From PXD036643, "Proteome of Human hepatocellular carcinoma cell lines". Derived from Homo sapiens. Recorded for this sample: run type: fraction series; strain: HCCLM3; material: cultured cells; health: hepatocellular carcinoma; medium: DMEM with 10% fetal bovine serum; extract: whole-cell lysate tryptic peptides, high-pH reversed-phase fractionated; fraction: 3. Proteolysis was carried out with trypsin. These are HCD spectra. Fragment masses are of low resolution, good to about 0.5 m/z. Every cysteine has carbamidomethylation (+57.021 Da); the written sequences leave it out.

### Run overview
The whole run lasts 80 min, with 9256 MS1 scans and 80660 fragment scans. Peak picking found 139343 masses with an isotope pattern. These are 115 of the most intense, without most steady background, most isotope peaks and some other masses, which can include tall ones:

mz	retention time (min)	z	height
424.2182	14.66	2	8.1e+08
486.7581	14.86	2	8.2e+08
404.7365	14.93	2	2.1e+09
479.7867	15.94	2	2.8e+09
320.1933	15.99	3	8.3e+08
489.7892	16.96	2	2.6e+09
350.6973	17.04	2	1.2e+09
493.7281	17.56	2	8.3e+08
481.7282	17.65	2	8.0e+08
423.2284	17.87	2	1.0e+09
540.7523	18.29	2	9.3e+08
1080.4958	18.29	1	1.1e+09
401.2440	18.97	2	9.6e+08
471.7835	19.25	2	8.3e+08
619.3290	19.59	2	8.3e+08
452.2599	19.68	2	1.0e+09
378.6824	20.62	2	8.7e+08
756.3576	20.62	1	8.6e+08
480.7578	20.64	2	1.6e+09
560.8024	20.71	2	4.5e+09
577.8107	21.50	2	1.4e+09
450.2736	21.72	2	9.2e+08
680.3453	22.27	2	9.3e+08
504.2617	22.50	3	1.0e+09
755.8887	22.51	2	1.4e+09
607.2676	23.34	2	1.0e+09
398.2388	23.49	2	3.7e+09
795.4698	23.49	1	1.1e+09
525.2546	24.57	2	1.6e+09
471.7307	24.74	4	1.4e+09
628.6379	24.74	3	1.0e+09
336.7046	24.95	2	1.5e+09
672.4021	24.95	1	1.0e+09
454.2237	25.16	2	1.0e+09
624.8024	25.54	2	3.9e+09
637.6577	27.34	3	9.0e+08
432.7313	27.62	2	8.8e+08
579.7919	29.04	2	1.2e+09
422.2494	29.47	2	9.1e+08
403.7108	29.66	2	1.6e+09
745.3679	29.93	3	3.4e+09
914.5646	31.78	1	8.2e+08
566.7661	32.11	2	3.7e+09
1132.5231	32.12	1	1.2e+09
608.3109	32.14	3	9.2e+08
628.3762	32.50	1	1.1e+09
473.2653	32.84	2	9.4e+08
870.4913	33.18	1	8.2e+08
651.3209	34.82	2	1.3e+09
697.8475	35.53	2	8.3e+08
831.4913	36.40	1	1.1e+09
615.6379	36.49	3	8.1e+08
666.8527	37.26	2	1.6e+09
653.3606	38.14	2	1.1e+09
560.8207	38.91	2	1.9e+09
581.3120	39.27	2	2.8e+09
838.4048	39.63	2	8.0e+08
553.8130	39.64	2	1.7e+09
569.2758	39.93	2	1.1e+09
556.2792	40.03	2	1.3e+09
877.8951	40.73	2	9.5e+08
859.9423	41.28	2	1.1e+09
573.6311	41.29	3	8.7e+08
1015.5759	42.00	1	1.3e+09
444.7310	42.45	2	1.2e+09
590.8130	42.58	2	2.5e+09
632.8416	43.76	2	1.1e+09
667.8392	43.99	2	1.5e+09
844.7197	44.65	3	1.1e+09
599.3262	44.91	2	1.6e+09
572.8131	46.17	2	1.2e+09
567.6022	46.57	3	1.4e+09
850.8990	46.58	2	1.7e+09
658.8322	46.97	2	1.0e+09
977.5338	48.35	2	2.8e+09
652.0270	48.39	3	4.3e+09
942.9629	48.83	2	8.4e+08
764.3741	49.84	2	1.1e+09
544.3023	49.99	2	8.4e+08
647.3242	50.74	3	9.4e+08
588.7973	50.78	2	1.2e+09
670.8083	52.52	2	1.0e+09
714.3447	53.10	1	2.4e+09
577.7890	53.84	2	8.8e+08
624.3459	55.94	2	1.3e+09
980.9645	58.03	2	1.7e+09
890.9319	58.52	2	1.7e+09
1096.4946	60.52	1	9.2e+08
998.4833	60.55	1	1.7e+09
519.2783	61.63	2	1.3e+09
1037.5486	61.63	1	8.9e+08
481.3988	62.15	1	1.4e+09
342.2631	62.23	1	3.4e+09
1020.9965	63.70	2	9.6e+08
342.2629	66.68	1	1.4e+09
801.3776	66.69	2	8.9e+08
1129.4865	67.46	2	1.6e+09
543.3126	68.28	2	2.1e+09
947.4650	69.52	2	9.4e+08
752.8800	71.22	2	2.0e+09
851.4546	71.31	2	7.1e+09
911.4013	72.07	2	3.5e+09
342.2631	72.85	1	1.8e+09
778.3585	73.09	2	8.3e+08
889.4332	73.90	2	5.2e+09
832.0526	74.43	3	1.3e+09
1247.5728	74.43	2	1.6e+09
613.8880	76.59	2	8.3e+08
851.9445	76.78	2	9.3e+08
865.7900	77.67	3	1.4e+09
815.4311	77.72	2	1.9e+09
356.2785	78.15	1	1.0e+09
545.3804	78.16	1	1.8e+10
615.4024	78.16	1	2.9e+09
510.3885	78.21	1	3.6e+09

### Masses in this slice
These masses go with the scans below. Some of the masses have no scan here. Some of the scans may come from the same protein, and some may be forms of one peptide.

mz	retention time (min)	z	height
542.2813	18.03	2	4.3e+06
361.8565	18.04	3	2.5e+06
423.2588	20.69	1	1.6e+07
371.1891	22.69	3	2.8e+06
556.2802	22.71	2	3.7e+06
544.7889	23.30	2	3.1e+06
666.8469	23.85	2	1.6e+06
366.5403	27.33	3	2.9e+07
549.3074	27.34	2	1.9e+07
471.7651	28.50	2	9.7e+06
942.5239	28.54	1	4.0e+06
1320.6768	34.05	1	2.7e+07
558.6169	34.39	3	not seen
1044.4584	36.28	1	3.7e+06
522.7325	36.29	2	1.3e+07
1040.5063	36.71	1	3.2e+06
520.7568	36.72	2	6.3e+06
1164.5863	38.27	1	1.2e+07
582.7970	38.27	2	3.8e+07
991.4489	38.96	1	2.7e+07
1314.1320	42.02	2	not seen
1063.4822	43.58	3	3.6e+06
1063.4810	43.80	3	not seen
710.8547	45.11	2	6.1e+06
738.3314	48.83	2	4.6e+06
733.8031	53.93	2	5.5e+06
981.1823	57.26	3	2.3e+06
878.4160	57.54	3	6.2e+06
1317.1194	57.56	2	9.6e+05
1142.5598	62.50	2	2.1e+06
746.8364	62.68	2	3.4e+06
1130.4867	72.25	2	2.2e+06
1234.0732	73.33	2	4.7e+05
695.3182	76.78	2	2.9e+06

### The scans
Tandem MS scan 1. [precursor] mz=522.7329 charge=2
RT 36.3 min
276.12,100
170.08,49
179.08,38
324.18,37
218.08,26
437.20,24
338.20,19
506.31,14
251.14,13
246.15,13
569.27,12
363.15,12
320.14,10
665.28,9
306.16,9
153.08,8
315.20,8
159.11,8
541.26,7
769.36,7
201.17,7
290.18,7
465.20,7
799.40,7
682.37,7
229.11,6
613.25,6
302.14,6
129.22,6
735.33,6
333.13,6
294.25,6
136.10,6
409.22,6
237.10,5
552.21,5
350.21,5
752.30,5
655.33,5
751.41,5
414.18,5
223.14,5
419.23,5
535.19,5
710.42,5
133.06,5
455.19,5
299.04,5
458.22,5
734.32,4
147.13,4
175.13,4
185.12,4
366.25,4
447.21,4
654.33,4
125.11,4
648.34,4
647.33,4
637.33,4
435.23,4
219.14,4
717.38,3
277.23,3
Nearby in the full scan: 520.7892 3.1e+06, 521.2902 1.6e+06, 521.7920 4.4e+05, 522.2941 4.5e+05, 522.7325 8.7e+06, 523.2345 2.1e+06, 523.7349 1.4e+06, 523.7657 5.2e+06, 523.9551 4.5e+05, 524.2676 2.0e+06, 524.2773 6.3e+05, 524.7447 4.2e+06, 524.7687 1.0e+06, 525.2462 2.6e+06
Peak annotations: 147.13 y1, 654.33 y5-H2O, 655.33 y5-NH3, 276.12 y2 or b2
Leading candidate: DCPHMKEK
Conf.: probable
Competing matches: n/a

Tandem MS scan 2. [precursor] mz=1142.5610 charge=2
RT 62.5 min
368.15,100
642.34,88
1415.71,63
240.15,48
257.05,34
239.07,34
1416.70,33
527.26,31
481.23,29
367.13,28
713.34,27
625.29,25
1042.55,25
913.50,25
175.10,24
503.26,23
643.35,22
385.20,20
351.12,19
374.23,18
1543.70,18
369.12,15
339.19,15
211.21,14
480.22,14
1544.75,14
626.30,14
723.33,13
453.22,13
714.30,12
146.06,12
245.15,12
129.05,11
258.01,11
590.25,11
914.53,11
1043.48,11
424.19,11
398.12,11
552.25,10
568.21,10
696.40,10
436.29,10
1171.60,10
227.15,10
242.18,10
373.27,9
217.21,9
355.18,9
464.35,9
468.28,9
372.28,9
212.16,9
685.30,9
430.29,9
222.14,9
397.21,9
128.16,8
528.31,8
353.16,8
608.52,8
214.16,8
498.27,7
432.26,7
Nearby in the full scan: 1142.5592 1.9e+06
Peak annotations: 175.10 y1, 432.26 y3, 642.34 y5, 713.34 y6, 913.50 y8, 1042.55 y9, 1171.60 y10, 1415.71 y12, 1543.70 y14, 257.05 b2, 385.20 b3, 498.27 b4, 626.30 b6, 527.26 y4-H2O, 625.29 y5-NH3, 696.40 y6-NH3, 239.07 b2-H2O, 240.15 b2-NH3, 367.13 b3-H2O, 368.15 b3-NH3, 480.22 b4-H2O, 481.23 b4-NH3, 552.25 b5-NH3, 723.33 b7-H2O, 369.12 b3-NH3 13C, 528.31 y4-H2O 13C, 643.35 y5 13C, 714.30 y6 13C, 914.53 y8 13C, 1043.48 y9 13C, 1416.70 y12 13C, 1544.75 y14 13C
Leading candidate: QQQLAGN(+0.98)GAPFEESLAPLQER
Conf.: probable
Competing matches: n/a

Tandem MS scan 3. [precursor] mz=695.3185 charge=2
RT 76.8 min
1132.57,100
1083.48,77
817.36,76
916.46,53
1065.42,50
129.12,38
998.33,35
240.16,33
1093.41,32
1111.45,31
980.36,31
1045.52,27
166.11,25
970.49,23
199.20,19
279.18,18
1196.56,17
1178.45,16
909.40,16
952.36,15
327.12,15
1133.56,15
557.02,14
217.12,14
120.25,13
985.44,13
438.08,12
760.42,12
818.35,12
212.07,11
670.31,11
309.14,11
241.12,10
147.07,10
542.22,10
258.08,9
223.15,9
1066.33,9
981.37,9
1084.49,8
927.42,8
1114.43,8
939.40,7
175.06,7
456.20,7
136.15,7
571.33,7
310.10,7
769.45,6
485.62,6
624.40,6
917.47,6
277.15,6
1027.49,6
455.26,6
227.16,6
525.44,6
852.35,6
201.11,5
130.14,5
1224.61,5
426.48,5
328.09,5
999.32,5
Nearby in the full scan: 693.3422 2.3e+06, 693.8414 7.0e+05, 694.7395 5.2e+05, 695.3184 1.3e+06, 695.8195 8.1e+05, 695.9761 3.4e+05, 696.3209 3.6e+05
Peak annotations: none
Leading candidate: no peptide assigned

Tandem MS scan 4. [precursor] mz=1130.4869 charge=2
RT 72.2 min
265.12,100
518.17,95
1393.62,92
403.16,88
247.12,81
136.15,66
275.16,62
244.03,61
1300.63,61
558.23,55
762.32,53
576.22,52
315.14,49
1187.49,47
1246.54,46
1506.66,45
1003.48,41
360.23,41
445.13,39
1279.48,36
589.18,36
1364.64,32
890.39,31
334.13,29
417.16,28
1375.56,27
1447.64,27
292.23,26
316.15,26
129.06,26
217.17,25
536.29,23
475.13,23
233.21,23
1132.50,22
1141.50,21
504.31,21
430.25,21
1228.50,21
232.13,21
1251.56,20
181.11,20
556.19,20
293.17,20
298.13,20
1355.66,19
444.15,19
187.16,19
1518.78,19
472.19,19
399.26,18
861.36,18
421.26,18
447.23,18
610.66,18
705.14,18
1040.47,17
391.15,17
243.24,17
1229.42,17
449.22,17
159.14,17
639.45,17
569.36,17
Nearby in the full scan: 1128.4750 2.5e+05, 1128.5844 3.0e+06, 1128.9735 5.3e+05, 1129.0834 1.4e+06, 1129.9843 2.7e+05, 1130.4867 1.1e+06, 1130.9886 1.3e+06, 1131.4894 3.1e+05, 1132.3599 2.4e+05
Peak annotations: 475.13 y4, 576.22 y5, 705.14 y6, 762.32 y7, 890.39 y8, 1003.48 y9, 1132.50 y10, 1246.54 y11, 1393.62 y12, 1506.66 y13, 293.17 b2, 421.26 b3, 536.29 b4, 1228.50 y11-H2O, 1375.56 y12-H2O, 275.16 b2-H2O, 403.16 b3-H2O, 518.17 b4-H2O, 589.18 b5-H2O, 265.12 a2, 558.23 y5-H2O or y10-H2O++, 136.15 Y immonium, 1229.42 y11-H2O 13C
Leading candidate: EYQDAFLFNELKGETMDTS with a sodium ion in place of a proton (+21.982 Da) (unlocalised)
Conf.: probable
Competing matches: n/a

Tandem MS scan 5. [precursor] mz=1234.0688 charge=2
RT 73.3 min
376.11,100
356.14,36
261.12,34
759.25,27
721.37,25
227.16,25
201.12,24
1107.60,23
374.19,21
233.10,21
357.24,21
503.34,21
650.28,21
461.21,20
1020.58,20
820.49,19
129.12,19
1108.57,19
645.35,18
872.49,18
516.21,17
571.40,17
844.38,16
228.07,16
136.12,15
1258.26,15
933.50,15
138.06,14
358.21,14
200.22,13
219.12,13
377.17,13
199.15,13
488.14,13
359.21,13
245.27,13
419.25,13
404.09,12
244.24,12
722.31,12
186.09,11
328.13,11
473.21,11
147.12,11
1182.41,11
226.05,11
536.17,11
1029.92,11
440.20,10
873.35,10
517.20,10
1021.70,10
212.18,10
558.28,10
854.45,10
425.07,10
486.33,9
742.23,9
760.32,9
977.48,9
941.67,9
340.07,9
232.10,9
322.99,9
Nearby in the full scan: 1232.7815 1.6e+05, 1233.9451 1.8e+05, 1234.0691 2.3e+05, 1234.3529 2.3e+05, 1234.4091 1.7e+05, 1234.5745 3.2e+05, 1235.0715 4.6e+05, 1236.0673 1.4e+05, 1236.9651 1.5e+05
Peak annotations: 147.12 y1, 374.19 y3, 503.34 y4, 650.28 y5, 721.37 y6, 820.49 y7, 933.50 y8, 1020.58 y9, 1107.60 y10, 941.67 y16++, 261.12 b2, 376.11 b3, 844.38 b7, 129.12 y1-H2O, 356.14 y3-H2O, 233.10 a2, 461.21 a4, 558.28 a5, 377.17 b3 13C, 722.31 y6 13C, 1021.70 y9 13C, 1108.57 y10 13C
Leading candidate: MEDIPEECENISSLVAFENLK
Conf.: secure
Competing matches: n/a

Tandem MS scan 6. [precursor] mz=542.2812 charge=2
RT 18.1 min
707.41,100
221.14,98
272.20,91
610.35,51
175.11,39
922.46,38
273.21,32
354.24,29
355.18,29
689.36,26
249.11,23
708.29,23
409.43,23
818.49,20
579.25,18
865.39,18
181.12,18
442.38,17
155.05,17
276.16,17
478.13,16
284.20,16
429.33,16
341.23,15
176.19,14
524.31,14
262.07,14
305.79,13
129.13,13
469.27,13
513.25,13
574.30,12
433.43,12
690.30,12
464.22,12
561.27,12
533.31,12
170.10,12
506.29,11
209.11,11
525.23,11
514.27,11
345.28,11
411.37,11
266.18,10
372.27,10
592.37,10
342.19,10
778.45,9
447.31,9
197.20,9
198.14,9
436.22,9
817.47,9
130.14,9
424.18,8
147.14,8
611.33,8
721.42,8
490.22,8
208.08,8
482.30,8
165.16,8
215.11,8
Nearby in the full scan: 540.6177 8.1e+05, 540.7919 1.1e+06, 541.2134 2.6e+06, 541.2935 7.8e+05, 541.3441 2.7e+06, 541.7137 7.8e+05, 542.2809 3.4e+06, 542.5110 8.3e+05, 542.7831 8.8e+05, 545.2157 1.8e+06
Peak annotations: 147.14 y1, 284.20 y2, 341.23 y3, 442.38 y4, 513.25 y5, 610.35 y6, 305.79 y6++, 707.41 y7, 354.24 y7++, 249.11 b2, 129.13 y1-H2O, 266.18 y2-H2O, 592.37 y6-H2O, 689.36 y7-H2O, 817.47 y8-H2O, 221.14 a2, 533.31 p-H2O++, 611.33 y6 13C, 690.30 y7-H2O 13C, 708.29 y7 13C
Leading candidate: TFQPPATGHK
Conf.: secure
Competing matches: n/a

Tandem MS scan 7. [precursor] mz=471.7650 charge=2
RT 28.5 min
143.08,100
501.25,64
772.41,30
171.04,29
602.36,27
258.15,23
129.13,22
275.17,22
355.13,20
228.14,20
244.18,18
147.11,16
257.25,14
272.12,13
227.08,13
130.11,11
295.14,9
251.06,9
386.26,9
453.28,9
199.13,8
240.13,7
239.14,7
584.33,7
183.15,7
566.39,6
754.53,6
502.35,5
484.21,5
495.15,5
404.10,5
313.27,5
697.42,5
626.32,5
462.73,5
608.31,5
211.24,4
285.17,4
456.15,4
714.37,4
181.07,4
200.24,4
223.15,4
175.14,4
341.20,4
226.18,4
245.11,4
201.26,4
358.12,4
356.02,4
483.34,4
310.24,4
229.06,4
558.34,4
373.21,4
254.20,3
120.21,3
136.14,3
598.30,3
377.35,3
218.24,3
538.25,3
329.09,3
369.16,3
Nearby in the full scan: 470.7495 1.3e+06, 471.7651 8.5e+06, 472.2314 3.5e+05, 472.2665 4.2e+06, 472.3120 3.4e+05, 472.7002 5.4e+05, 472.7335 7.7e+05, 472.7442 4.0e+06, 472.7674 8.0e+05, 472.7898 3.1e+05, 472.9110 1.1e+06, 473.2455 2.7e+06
Peak annotations: 147.11 y1, 275.17 y2, 501.25 y4, 251.06 y4++, 602.36 y5, 772.41 y7, 171.04 b2, 228.14 b3, 341.20 b4, 129.13 y1-H2O, 257.25 y2-H2O, 258.15 y2-NH3, 386.26 y3-H2O, 483.34 y4-H2O, 484.21 y4-NH3, 584.33 y5-H2O, 697.42 y6-H2O, 143.08 a2, 502.35 y4 13C
Leading candidate: GLGLTPEQK
Conf.: secure
Competing matches: n/a

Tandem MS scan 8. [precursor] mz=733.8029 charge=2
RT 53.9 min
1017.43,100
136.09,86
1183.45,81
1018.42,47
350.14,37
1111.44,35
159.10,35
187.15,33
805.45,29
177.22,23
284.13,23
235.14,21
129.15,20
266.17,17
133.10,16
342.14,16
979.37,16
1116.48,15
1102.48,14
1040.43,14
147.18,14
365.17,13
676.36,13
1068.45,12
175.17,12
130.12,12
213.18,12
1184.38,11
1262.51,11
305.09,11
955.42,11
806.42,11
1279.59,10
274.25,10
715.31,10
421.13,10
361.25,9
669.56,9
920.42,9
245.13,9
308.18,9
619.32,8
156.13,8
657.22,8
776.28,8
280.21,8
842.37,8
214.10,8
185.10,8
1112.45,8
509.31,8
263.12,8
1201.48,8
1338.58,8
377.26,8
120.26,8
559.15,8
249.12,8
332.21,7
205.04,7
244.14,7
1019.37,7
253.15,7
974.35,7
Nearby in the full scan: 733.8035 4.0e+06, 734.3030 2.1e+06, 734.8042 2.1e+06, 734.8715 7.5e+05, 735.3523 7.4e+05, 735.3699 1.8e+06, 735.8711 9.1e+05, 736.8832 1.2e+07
Peak annotations: 147.18 y1, 284.13 y2, 842.37 y6, 955.42 y7, 1102.48 y8, 1262.51 y9, 205.04 b2, 365.17 b3, 776.28 b6, 1068.45 b8, 1183.45 b9, 129.15 y1-H2O, 266.17 y2-H2O, 187.15 b2-H2O, 177.22 a2, 1040.43 a8, 120.26 F immonium, 136.09 Y immonium, 1184.38 b9 13C
Leading candidate: GFCFLEYEDHK and a sodium ion in place of a proton (+21.982 Da), position not fixed by the fragments
Conf.: probable
Competing matches: n/a

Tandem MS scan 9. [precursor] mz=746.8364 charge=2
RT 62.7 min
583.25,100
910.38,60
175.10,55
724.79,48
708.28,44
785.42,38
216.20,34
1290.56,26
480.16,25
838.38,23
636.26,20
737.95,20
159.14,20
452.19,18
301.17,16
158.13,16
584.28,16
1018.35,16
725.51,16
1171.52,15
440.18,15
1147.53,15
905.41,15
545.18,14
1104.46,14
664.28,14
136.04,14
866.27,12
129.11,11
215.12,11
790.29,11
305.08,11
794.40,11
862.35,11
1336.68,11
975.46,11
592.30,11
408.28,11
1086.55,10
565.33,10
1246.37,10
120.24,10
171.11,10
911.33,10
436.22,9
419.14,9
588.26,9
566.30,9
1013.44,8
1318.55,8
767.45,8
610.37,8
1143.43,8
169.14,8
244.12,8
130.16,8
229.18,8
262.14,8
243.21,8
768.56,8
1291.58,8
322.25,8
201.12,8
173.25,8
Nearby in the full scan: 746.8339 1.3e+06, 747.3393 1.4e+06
Peak annotations: 175.10 y1, 322.25 y2, 436.22 y4, 583.25 y5, 785.42 y7, 1013.44 y9, 159.14 b2, 216.20 b3, 480.16 b5, 708.28 b7, 910.38 b9, 1171.52 b12, 1318.55 b13, 158.13 y1-NH3, 305.08 y2-NH3, 419.14 y4-NH3, 301.17 a4, 452.19 a5, 1290.56 a13, 565.33 a6 or y5-H2O, 737.95 p-H2O++, 584.28 y5 13C, 911.33 b9 13C
Leading candidate: TGGLEIDSDFGGFR, carrying a sodium ion in place of a proton (+21.982 Da) at an undetermined site
Conf.: probable
Competing matches: n/a

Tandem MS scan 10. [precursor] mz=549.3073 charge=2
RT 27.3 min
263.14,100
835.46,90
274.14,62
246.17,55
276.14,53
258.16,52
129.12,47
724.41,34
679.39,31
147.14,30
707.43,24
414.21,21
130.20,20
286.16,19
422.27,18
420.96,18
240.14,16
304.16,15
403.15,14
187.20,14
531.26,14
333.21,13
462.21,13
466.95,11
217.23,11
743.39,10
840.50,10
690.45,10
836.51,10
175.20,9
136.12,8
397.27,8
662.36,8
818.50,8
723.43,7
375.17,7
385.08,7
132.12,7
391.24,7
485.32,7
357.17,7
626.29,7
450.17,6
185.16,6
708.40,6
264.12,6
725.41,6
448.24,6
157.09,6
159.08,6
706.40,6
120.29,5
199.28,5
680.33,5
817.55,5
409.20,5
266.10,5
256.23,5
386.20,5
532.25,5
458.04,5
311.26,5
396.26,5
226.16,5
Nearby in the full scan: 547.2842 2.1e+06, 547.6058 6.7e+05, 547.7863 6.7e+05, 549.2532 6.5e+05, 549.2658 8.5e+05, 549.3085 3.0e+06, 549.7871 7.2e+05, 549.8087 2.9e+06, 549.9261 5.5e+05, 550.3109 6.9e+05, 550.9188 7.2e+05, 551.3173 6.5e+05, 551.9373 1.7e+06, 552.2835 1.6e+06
Peak annotations: 263.14 y2, 391.24 y3, 840.50 y7, 420.96 y7++, 485.32 y8++, 258.16 b2, 414.21 b3, 707.43 b6, 835.46 b7, 466.95 b8++, 240.14 b2-H2O, 396.26 b3-H2O, 397.27 b3-NH3, 690.45 b6-NH3, 817.55 b7-H2O, 818.50 b7-NH3, 708.40 b6 13C, 836.51 b7 13C
Leading candidate: QERPPVKPF
Conf.: secure
Competing matches: n/a

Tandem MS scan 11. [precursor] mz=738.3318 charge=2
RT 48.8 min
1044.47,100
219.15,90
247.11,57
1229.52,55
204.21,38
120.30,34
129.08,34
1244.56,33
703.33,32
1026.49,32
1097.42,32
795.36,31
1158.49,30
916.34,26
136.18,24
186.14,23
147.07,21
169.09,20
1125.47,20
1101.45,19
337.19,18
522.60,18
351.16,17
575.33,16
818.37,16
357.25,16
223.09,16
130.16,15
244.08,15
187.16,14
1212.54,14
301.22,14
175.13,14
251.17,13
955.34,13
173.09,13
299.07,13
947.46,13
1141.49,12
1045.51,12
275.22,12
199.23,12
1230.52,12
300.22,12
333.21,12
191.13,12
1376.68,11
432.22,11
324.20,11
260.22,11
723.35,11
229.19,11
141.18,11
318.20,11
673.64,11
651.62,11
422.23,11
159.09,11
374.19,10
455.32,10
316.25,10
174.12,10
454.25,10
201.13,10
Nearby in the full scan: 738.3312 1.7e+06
Peak annotations: 147.07 y1, 204.21 y2, 351.16 y3, 422.23 y4, 818.37 y7, 947.46 y8, 1044.47 y9, 1158.49 y10, 1229.52 y11, 1376.68 y12, 247.11 b2, 318.20 b3, 432.22 b4, 795.36 b7, 955.34 b8, 1125.47 b10, 129.08 y1-H2O, 186.14 y2-H2O, 333.21 y3-H2O, 1141.49 y10-NH3, 1212.54 y11-NH3, 229.19 b2-H2O, 219.15 a2, 1026.49 a9 or y9-H2O, 1045.51 y9 13C, 1230.52 y11 13C
Leading candidate: VFANPEDCVAFGK and a sodium ion in place of a proton (+21.982 Da), position not fixed by the fragments
Conf.: probable
Competing matches: n/a

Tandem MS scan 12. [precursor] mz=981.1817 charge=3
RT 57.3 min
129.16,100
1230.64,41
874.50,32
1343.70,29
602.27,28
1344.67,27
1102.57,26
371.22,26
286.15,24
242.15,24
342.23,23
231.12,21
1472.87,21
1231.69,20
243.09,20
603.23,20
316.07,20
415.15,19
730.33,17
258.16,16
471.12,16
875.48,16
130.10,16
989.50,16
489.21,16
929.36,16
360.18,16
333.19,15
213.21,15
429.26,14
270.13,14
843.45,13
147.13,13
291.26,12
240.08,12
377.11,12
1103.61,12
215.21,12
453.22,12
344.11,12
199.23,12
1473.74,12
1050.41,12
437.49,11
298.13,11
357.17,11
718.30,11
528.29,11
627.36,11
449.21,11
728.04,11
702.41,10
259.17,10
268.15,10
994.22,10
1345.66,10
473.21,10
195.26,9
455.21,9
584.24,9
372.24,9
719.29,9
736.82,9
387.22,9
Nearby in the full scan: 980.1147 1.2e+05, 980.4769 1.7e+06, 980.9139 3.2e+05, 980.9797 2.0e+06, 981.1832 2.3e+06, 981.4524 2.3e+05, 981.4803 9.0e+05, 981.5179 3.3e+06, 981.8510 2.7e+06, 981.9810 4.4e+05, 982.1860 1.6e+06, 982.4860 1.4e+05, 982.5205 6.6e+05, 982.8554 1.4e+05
Peak annotations: 147.13 y1, 291.26 y3, 449.21 y5, 718.30 y8, 874.50 y9, 989.50 y10, 1102.57 y11, 1230.64 y12, 1343.70 y13, 1472.87 y14, 736.82 y14++, 242.15 b2, 371.22 b3, 730.33 b6, 843.45 b7, 129.16 y1-H2O, 728.04 y14-H2O++, 584.24 b5-NH3, 372.24 b3 13C, 875.48 y9 13C, 1103.61 y11 13C, 1231.69 y12 13C, 1344.67 y13 13C, 1473.74 y14 13C
Leading candidate: IKEETEIIEGEVVEIQIDRPATGTGSK
Conf.: secure
Competing matches: n/a

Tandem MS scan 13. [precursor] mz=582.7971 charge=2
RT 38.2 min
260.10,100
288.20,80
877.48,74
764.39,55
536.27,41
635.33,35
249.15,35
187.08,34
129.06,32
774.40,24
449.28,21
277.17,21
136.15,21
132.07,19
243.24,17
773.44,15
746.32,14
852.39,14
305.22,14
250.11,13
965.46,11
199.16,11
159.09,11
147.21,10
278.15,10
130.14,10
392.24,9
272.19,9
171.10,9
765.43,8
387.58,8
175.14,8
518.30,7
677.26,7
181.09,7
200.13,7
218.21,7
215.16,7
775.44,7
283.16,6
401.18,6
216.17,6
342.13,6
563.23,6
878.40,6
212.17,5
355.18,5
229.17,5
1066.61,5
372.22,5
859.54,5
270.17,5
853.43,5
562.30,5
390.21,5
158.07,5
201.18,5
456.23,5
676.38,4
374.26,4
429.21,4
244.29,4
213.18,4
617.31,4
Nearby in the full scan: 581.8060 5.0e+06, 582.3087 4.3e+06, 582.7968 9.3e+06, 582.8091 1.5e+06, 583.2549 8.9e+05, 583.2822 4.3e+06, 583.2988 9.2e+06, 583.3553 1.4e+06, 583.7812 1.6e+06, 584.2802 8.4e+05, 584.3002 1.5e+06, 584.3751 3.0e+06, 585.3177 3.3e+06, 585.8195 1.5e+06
Peak annotations: 147.21 y1, 218.21 y2, 305.22 y3, 392.24 y4, 449.28 y5, 536.27 y6, 635.33 y7, 764.39 y8, 877.48 y9, 288.20 b2, 401.18 b3, 773.44 b7, 129.06 y1-H2O, 374.26 y4-H2O, 518.30 y6-H2O, 617.31 y7-H2O, 746.32 y8-H2O, 859.54 y9-H2O, 270.17 b2-H2O, 260.10 a2, 159.09 W immonium, 765.43 y8 13C, 878.40 y9 13C
Leading candidate: TWIEVSGSSAK
Conf.: secure
Competing matches: n/a

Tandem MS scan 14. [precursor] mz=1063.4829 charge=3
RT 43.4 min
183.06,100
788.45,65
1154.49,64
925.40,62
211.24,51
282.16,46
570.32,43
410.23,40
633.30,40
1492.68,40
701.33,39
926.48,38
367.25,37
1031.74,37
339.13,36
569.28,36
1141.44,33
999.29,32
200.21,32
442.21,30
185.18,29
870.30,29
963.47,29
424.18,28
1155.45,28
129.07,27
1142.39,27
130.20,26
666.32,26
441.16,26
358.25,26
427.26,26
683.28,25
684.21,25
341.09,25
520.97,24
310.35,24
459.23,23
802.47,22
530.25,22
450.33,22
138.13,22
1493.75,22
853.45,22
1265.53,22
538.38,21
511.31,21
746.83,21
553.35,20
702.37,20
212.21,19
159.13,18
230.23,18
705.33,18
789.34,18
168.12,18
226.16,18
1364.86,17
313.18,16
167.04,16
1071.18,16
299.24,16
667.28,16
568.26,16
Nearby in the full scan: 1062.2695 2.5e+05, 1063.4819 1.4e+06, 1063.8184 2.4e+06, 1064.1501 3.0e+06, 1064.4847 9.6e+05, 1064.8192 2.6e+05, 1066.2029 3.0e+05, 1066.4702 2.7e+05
Peak annotations: 367.25 y3, 530.25 y4, 788.45 y7, 925.40 y8, 520.97 y9++, 1154.49 y11, 1492.68 y14, 746.83 y14++, 230.23 b2, 459.23 b4, 129.07 y1-H2O, 1265.53 y12-NH3, 441.16 b4-H2O, 442.21 b4-NH3, 569.28 b5-H2O, 870.30 b7-NH3, 1141.44 b10-H2O, 683.28 b6-H2O or y6-H2O, 701.33 y6 or b6, 159.13 W immonium, 789.34 y7 13C, 926.48 y8 13C, 1142.39 b10-H2O 13C, 1155.45 y11 13C, 1493.75 y14 13C
Leading candidate: QTN(+0.98)NQNWGSQPIAQQPLQGGDHSGNYGYK
Conf.: uncertain
Competing matches: QTNN(+0.98)QNWGSQPIAQQPLQGGDHSGNYGYK [uncertain]
Same sequence; the site is what is uncertain.

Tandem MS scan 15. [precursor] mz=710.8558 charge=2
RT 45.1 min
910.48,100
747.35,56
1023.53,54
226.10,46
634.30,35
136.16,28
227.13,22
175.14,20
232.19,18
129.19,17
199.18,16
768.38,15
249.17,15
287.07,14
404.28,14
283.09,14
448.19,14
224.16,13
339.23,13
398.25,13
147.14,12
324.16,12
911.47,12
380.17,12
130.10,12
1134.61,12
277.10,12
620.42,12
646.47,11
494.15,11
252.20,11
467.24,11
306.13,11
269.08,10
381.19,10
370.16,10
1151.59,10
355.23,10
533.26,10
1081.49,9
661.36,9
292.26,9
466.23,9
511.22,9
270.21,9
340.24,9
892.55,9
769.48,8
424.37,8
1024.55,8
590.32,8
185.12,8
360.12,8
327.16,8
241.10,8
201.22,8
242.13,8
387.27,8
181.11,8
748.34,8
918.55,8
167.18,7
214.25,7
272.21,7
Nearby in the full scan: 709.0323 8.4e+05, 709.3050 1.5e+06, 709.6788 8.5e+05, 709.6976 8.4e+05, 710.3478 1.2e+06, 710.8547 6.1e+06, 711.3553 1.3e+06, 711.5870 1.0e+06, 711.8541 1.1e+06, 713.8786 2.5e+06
Peak annotations: 175.14 y1, 404.28 y3, 533.26 y4, 634.30 y5, 747.35 y6, 910.48 y7, 1023.53 y8, 1151.59 y9, 398.25 b4, 511.22 b5, 387.27 y3-NH3, 1134.61 y9-NH3, 252.20 b3-H2O, 380.17 b4-H2O, 494.15 b5-NH3, 370.16 a4, 136.16 Y immonium, 748.34 y6 13C, 911.47 y7 13C, 1024.55 y8 13C
Leading candidate: DGPQLYITEQTR
Conf.: secure
Competing matches: n/a

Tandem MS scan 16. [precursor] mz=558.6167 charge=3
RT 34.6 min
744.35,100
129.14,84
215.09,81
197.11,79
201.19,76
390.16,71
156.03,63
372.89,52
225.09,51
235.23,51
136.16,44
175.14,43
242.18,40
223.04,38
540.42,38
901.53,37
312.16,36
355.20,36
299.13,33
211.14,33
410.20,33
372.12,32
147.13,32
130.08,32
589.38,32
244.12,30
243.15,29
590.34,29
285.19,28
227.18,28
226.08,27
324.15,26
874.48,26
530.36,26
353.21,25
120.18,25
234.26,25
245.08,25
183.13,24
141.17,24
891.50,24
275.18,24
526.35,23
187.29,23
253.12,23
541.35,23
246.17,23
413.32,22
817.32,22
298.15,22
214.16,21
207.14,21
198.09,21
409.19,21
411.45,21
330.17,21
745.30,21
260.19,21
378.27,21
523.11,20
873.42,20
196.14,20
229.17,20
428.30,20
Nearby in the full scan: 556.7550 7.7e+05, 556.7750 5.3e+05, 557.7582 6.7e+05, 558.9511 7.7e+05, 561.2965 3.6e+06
Peak annotations: 156.03 y1, 147.13 y2++, 390.16 y3, 324.15 y5++, 744.35 y6, 891.50 y7, 428.30 b4, 275.18 y2-H2O, 372.12 y3-H2O, 353.21 b3-H2O, 215.09 a2, 120.18 F immonium, 745.30 y6 13C
Leading candidate: ELQGLQNFPEKPHH
Conf.: secure
Competing matches: n/a

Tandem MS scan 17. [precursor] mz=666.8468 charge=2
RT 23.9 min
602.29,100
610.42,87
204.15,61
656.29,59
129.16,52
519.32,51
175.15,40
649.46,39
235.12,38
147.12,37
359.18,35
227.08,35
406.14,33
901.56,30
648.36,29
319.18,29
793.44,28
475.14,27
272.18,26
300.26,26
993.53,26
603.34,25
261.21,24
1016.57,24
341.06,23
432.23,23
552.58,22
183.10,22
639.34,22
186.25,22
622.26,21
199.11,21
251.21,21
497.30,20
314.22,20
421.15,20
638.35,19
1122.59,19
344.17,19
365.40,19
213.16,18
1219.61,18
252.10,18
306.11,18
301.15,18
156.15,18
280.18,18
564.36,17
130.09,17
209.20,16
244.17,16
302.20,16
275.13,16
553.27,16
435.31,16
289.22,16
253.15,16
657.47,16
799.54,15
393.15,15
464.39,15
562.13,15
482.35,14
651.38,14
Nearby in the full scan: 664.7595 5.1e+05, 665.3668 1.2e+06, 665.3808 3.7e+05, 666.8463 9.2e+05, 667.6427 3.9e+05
Peak annotations: 147.12 y1, 204.15 y2, 319.18 y3, 432.23 y4, 519.32 y5, 656.29 y6, 793.44 y7, 993.53 y9, 497.30 y9++, 1122.59 y10, 1219.61 y11, 610.42 y11++, 901.56 b8, 129.16 y1-H2O, 638.35 y6-H2O, 639.34 y6-NH3, 183.10 a2, 657.47 y6 13C
Leading candidate: LPESLHHSLDGK
Conf.: secure
Competing matches: n/a

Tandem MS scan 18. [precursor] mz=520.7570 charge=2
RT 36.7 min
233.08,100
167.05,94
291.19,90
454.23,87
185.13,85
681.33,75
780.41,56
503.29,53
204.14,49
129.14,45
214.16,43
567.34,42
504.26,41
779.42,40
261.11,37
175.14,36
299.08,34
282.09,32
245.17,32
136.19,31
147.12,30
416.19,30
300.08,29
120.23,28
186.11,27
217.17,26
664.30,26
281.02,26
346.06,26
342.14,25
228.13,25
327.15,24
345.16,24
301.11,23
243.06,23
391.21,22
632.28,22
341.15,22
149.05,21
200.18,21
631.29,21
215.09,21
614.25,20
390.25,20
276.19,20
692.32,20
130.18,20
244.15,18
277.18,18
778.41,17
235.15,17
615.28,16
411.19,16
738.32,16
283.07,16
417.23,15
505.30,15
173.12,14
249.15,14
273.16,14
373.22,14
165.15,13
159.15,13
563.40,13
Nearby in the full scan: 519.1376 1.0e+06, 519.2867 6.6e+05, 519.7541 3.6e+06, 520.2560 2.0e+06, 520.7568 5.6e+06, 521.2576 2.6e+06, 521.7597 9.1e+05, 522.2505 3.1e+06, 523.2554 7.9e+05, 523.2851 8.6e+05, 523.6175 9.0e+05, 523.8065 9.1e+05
Peak annotations: 147.12 y1, 204.14 y2, 291.19 y3, 454.23 y4, 567.34 y5, 681.33 y6, 341.15 y6++, 780.41 y7, 261.11 b2, 129.14 y1-H2O, 273.16 y3-H2O, 664.30 y6-NH3, 243.06 b2-H2O, 342.14 b3-H2O, 233.08 a2, 136.19 Y immonium
Leading candidate: EMVNLYSGK
Conf.: secure
Competing matches: n/a

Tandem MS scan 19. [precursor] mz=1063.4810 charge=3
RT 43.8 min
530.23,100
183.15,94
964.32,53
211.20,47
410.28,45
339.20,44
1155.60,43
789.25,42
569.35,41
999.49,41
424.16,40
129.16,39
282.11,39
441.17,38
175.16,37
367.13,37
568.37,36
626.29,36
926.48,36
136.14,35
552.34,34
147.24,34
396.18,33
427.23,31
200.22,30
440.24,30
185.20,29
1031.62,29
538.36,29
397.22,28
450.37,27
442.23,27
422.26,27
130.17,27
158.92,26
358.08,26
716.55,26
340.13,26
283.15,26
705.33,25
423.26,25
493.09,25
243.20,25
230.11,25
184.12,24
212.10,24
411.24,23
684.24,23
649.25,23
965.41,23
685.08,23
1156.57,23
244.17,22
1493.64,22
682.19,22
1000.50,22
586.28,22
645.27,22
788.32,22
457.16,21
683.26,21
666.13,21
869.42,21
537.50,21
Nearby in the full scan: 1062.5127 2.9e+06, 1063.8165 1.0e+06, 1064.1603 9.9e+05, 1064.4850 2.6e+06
Peak annotations: 147.24 y1, 367.13 y3, 530.23 y4, 645.27 y5, 789.25 y7, 926.48 y8, 1155.60 y11, 1493.64 y14, 230.11 b2, 586.28 b5, 129.16 y1-H2O, 684.24 y6-H2O, 440.24 b4-H2O, 441.17 b4-NH3, 568.37 b5-H2O, 682.19 b6-H2O, 869.42 b7-NH3, 136.14 Y immonium, 158.92 W immonium, 1156.57 y11 13C
Leading candidate: QTNNQNWGSQPIAQQPLQGGDHSGN(+0.98)YGYK
Conf.: probable
Competing matches: n/a

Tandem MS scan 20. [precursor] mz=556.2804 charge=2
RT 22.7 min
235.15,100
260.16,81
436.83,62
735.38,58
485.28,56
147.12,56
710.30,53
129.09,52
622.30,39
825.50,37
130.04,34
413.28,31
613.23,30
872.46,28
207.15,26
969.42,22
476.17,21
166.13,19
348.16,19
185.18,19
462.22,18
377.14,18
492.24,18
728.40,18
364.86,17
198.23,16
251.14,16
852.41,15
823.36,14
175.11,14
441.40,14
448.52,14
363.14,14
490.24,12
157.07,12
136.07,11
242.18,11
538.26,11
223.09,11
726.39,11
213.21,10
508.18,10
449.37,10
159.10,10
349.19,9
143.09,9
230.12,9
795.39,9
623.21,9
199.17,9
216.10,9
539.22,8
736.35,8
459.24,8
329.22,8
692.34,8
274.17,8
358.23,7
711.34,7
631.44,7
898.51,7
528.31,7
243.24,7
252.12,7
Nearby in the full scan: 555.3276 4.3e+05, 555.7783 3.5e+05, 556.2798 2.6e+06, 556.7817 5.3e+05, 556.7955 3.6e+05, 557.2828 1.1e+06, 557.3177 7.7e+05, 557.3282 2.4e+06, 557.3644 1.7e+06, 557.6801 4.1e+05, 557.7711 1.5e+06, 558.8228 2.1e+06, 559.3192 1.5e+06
Peak annotations: 147.12 y1, 260.16 y2, 462.22 y4, 622.30 y5, 735.38 y6, 872.46 y7, 436.83 y7++, 969.42 y8, 485.28 y8++, 143.09 b2, 377.14 b4, 490.24 b5, 852.41 b8, 129.09 y1-H2O, 242.18 y2-H2O, 358.23 y3-NH3, 623.21 y5 13C, 736.35 y6 13C
Leading candidate: AAPHICSDLK
Conf.: secure
Competing matches: n/a

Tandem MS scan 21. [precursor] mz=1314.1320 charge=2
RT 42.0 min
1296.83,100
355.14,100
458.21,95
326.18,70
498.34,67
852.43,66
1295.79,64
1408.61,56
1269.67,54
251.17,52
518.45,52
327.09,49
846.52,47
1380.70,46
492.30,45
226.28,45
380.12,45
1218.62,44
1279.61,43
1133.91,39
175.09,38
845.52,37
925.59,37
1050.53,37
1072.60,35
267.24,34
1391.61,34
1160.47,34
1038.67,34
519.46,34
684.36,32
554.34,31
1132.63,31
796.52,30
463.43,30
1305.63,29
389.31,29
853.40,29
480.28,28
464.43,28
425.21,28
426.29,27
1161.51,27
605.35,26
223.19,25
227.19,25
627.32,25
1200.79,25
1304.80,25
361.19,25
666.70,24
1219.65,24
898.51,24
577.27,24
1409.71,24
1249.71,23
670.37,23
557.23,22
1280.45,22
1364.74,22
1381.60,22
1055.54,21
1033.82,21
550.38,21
Peak annotations: 361.19 y3, 498.34 y4, 627.32 y5, 852.43 y7, 1050.53 y9, 1218.62 y11, 458.21 b4, 557.23 b5, 670.37 b6, 1160.47 b10, 1408.61 b12, 480.28 y4-H2O, 326.18 b3-NH3, 1391.61 b12-NH3, 1304.80 p-H2O++, 1161.51 b10 13C, 1219.65 y11 13C, 1409.71 b12 13C
Leading candidate: REGDVLSNCEFTPAPTPQEHLTK picked at isotope +1
Conf.: probable
Competing matches: n/a

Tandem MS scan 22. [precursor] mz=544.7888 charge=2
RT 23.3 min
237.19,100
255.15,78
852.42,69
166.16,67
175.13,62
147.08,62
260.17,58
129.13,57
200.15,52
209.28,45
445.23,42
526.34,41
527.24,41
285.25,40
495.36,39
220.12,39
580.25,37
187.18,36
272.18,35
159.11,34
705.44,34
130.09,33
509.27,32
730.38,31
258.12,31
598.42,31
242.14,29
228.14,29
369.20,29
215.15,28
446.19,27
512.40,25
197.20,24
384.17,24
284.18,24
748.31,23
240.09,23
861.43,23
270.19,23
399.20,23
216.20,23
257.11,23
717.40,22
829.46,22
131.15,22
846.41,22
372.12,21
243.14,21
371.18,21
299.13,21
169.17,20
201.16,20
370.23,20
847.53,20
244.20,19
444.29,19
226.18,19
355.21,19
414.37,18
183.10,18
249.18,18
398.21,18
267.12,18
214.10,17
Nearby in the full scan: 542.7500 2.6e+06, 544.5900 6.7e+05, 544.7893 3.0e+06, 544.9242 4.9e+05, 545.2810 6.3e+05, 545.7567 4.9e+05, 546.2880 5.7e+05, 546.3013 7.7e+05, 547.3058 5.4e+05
Peak annotations: 147.08 y1, 260.17 y2, 705.44 y6, 852.42 y7, 495.36 y8++, 237.19 b2, 384.17 b3, 829.46 b7, 129.13 y1-H2O, 242.14 y2-H2O, 371.18 y3-H2O
Leading candidate: VHFTSQEIK
Conf.: secure
Competing matches: n/a

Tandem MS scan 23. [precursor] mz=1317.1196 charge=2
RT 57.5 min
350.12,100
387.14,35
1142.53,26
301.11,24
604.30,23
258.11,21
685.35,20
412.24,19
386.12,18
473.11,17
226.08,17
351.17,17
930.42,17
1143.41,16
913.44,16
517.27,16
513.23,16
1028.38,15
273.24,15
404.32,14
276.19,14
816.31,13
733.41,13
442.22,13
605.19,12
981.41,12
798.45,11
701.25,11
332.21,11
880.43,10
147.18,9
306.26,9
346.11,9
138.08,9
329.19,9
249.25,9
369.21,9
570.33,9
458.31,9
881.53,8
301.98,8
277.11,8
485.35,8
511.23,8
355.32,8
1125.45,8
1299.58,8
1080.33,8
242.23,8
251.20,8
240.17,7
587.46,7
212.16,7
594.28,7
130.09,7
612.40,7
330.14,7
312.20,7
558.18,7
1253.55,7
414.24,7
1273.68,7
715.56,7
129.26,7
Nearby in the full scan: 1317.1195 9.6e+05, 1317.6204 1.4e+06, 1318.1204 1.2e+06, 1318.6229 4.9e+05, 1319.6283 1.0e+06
Peak annotations: 147.18 y1, 276.19 y2, 404.32 y3, 517.27 y4, 604.30 y5, 733.41 y6, 880.43 y7, 981.41 y8, 350.12 b3, 513.23 b4, 570.33 b5, 685.35 b6, 798.45 b7, 913.44 b8, 1028.38 b9, 1142.53 b10, 130.09 y1-NH3, 258.11 y2-H2O, 386.12 y3-H2O, 387.14 y3-NH3, 332.21 b3-H2O, 1125.45 b10-NH3, 485.35 a4, 351.17 b3 13C, 605.19 y5 13C, 1143.41 b10 13C
Leading candidate: VLHYGDLDDNPQGEVTFESLQEK
Conf.: secure
Competing matches: n/a

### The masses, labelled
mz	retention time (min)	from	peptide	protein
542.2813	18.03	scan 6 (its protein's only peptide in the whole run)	TFQPPATGHK	GSDMD (rests on one peptide)
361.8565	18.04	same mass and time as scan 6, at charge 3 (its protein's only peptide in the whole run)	TFQPPATGHK	GSDMD (rests on one peptide)
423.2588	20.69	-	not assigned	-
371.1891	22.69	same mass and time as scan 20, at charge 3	AAPHICSDLK	PANX1
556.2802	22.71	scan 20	AAPHICSDLK	PANX1
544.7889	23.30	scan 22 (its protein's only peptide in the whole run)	VHFTSQEIK	PUS10 (rests on one peptide)
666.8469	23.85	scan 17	LPESLHHSLDGK	QSOX2
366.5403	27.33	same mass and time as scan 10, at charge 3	QERPPVKPF	IGBP1
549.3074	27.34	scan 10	QERPPVKPF	IGBP1
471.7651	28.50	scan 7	GLGLTPEQK	AIFM1
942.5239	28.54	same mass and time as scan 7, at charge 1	GLGLTPEQK	AIFM1
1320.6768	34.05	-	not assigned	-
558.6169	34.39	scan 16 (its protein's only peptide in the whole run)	ELQGLQNFPEKPHH	UXT (rests on one peptide)
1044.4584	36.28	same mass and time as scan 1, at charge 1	DCPHMKEK	ELMO2 (or a close relative)
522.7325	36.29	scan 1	DCPHMKEK	ELMO2 (or a close relative)
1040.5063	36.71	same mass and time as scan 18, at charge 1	EMVNLYSGK	AAK1
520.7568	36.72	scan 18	EMVNLYSGK	AAK1
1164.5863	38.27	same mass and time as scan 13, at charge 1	TWIEVSGSSAK	SEC61A1 (or a close relative)
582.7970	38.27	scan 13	TWIEVSGSSAK	SEC61A1 (or a close relative)
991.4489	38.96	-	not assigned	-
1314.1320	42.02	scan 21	REGDVLSNCEFTPAPTPQEHLTK picked at isotope +1	TTC27
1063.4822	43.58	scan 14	QTN(+0.98)NQNWGSQPIAQQPLQGGDHSGNYGYK (site uncertain)	SYNCRIP
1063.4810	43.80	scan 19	QTNNQNWGSQPIAQQPLQGGDHSGN(+0.98)YGYK	SYNCRIP
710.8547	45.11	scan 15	DGPQLYITEQTR	ELMO2
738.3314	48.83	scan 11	VFANPEDCVAFGK with a sodium ion in place of a proton (+21.982 Da) (unlocalised)	MGST1
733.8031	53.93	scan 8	GFCFLEYEDHK with a sodium ion in place of a proton (+21.982 Da); the site is not settled	SYNCRIP (or a close relative)
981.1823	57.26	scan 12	IKEETEIIEGEVVEIQIDRPATGTGSK	RUVBL2
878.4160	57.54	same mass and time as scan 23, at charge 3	VLHYGDLDDNPQGEVTFESLQEK	ELMO2
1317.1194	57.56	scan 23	VLHYGDLDDNPQGEVTFESLQEK	ELMO2
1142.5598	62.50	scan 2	QQQLAGN(+0.98)GAPFEESLAPLQER	STAT6
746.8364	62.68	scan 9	TGGLEIDSDFGGFR plus a sodium ion in place of a proton (+21.982 Da), site not determined	AIFM1
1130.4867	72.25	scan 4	EYQDAFLFNELKGETMDTS and a sodium ion in place of a proton (+21.982 Da), position not fixed by the fragments	RUVBL2
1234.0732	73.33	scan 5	MEDIPEECENISSLVAFENLK	PARP14
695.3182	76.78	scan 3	not assigned	-

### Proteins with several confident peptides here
- Scans 1, 15 and 23: 3 peptides of Engulfment and cell motility protein 2 (ELMO2, Q96JJ3). These scans cover residues 55-66, 578-600 and 614-621 of its 720 residues. 1 of the peptides could also come from a close relative.
- Scans 4 and 12: 2 peptides of RuvB-like 2 (RUVBL2, Q9Y230). These scans cover residues 131-157 and 445-463 of its 463 residues.
- Scans 7 and 9: 2 peptides of Apoptosis-inducing factor 1, mitochondrial (AIFM1, O95831). These scans cover residues 101-109 and 409-422 of its 613 residues.
- Scans 8, 14 and 19: 2 peptides of Heterogeneous nuclear ribonucleoprotein Q (SYNCRIP, O60506). These scans cover residues 287-297 and 579-607 of its 623 residues. 1 of the peptides could also come from a close relative.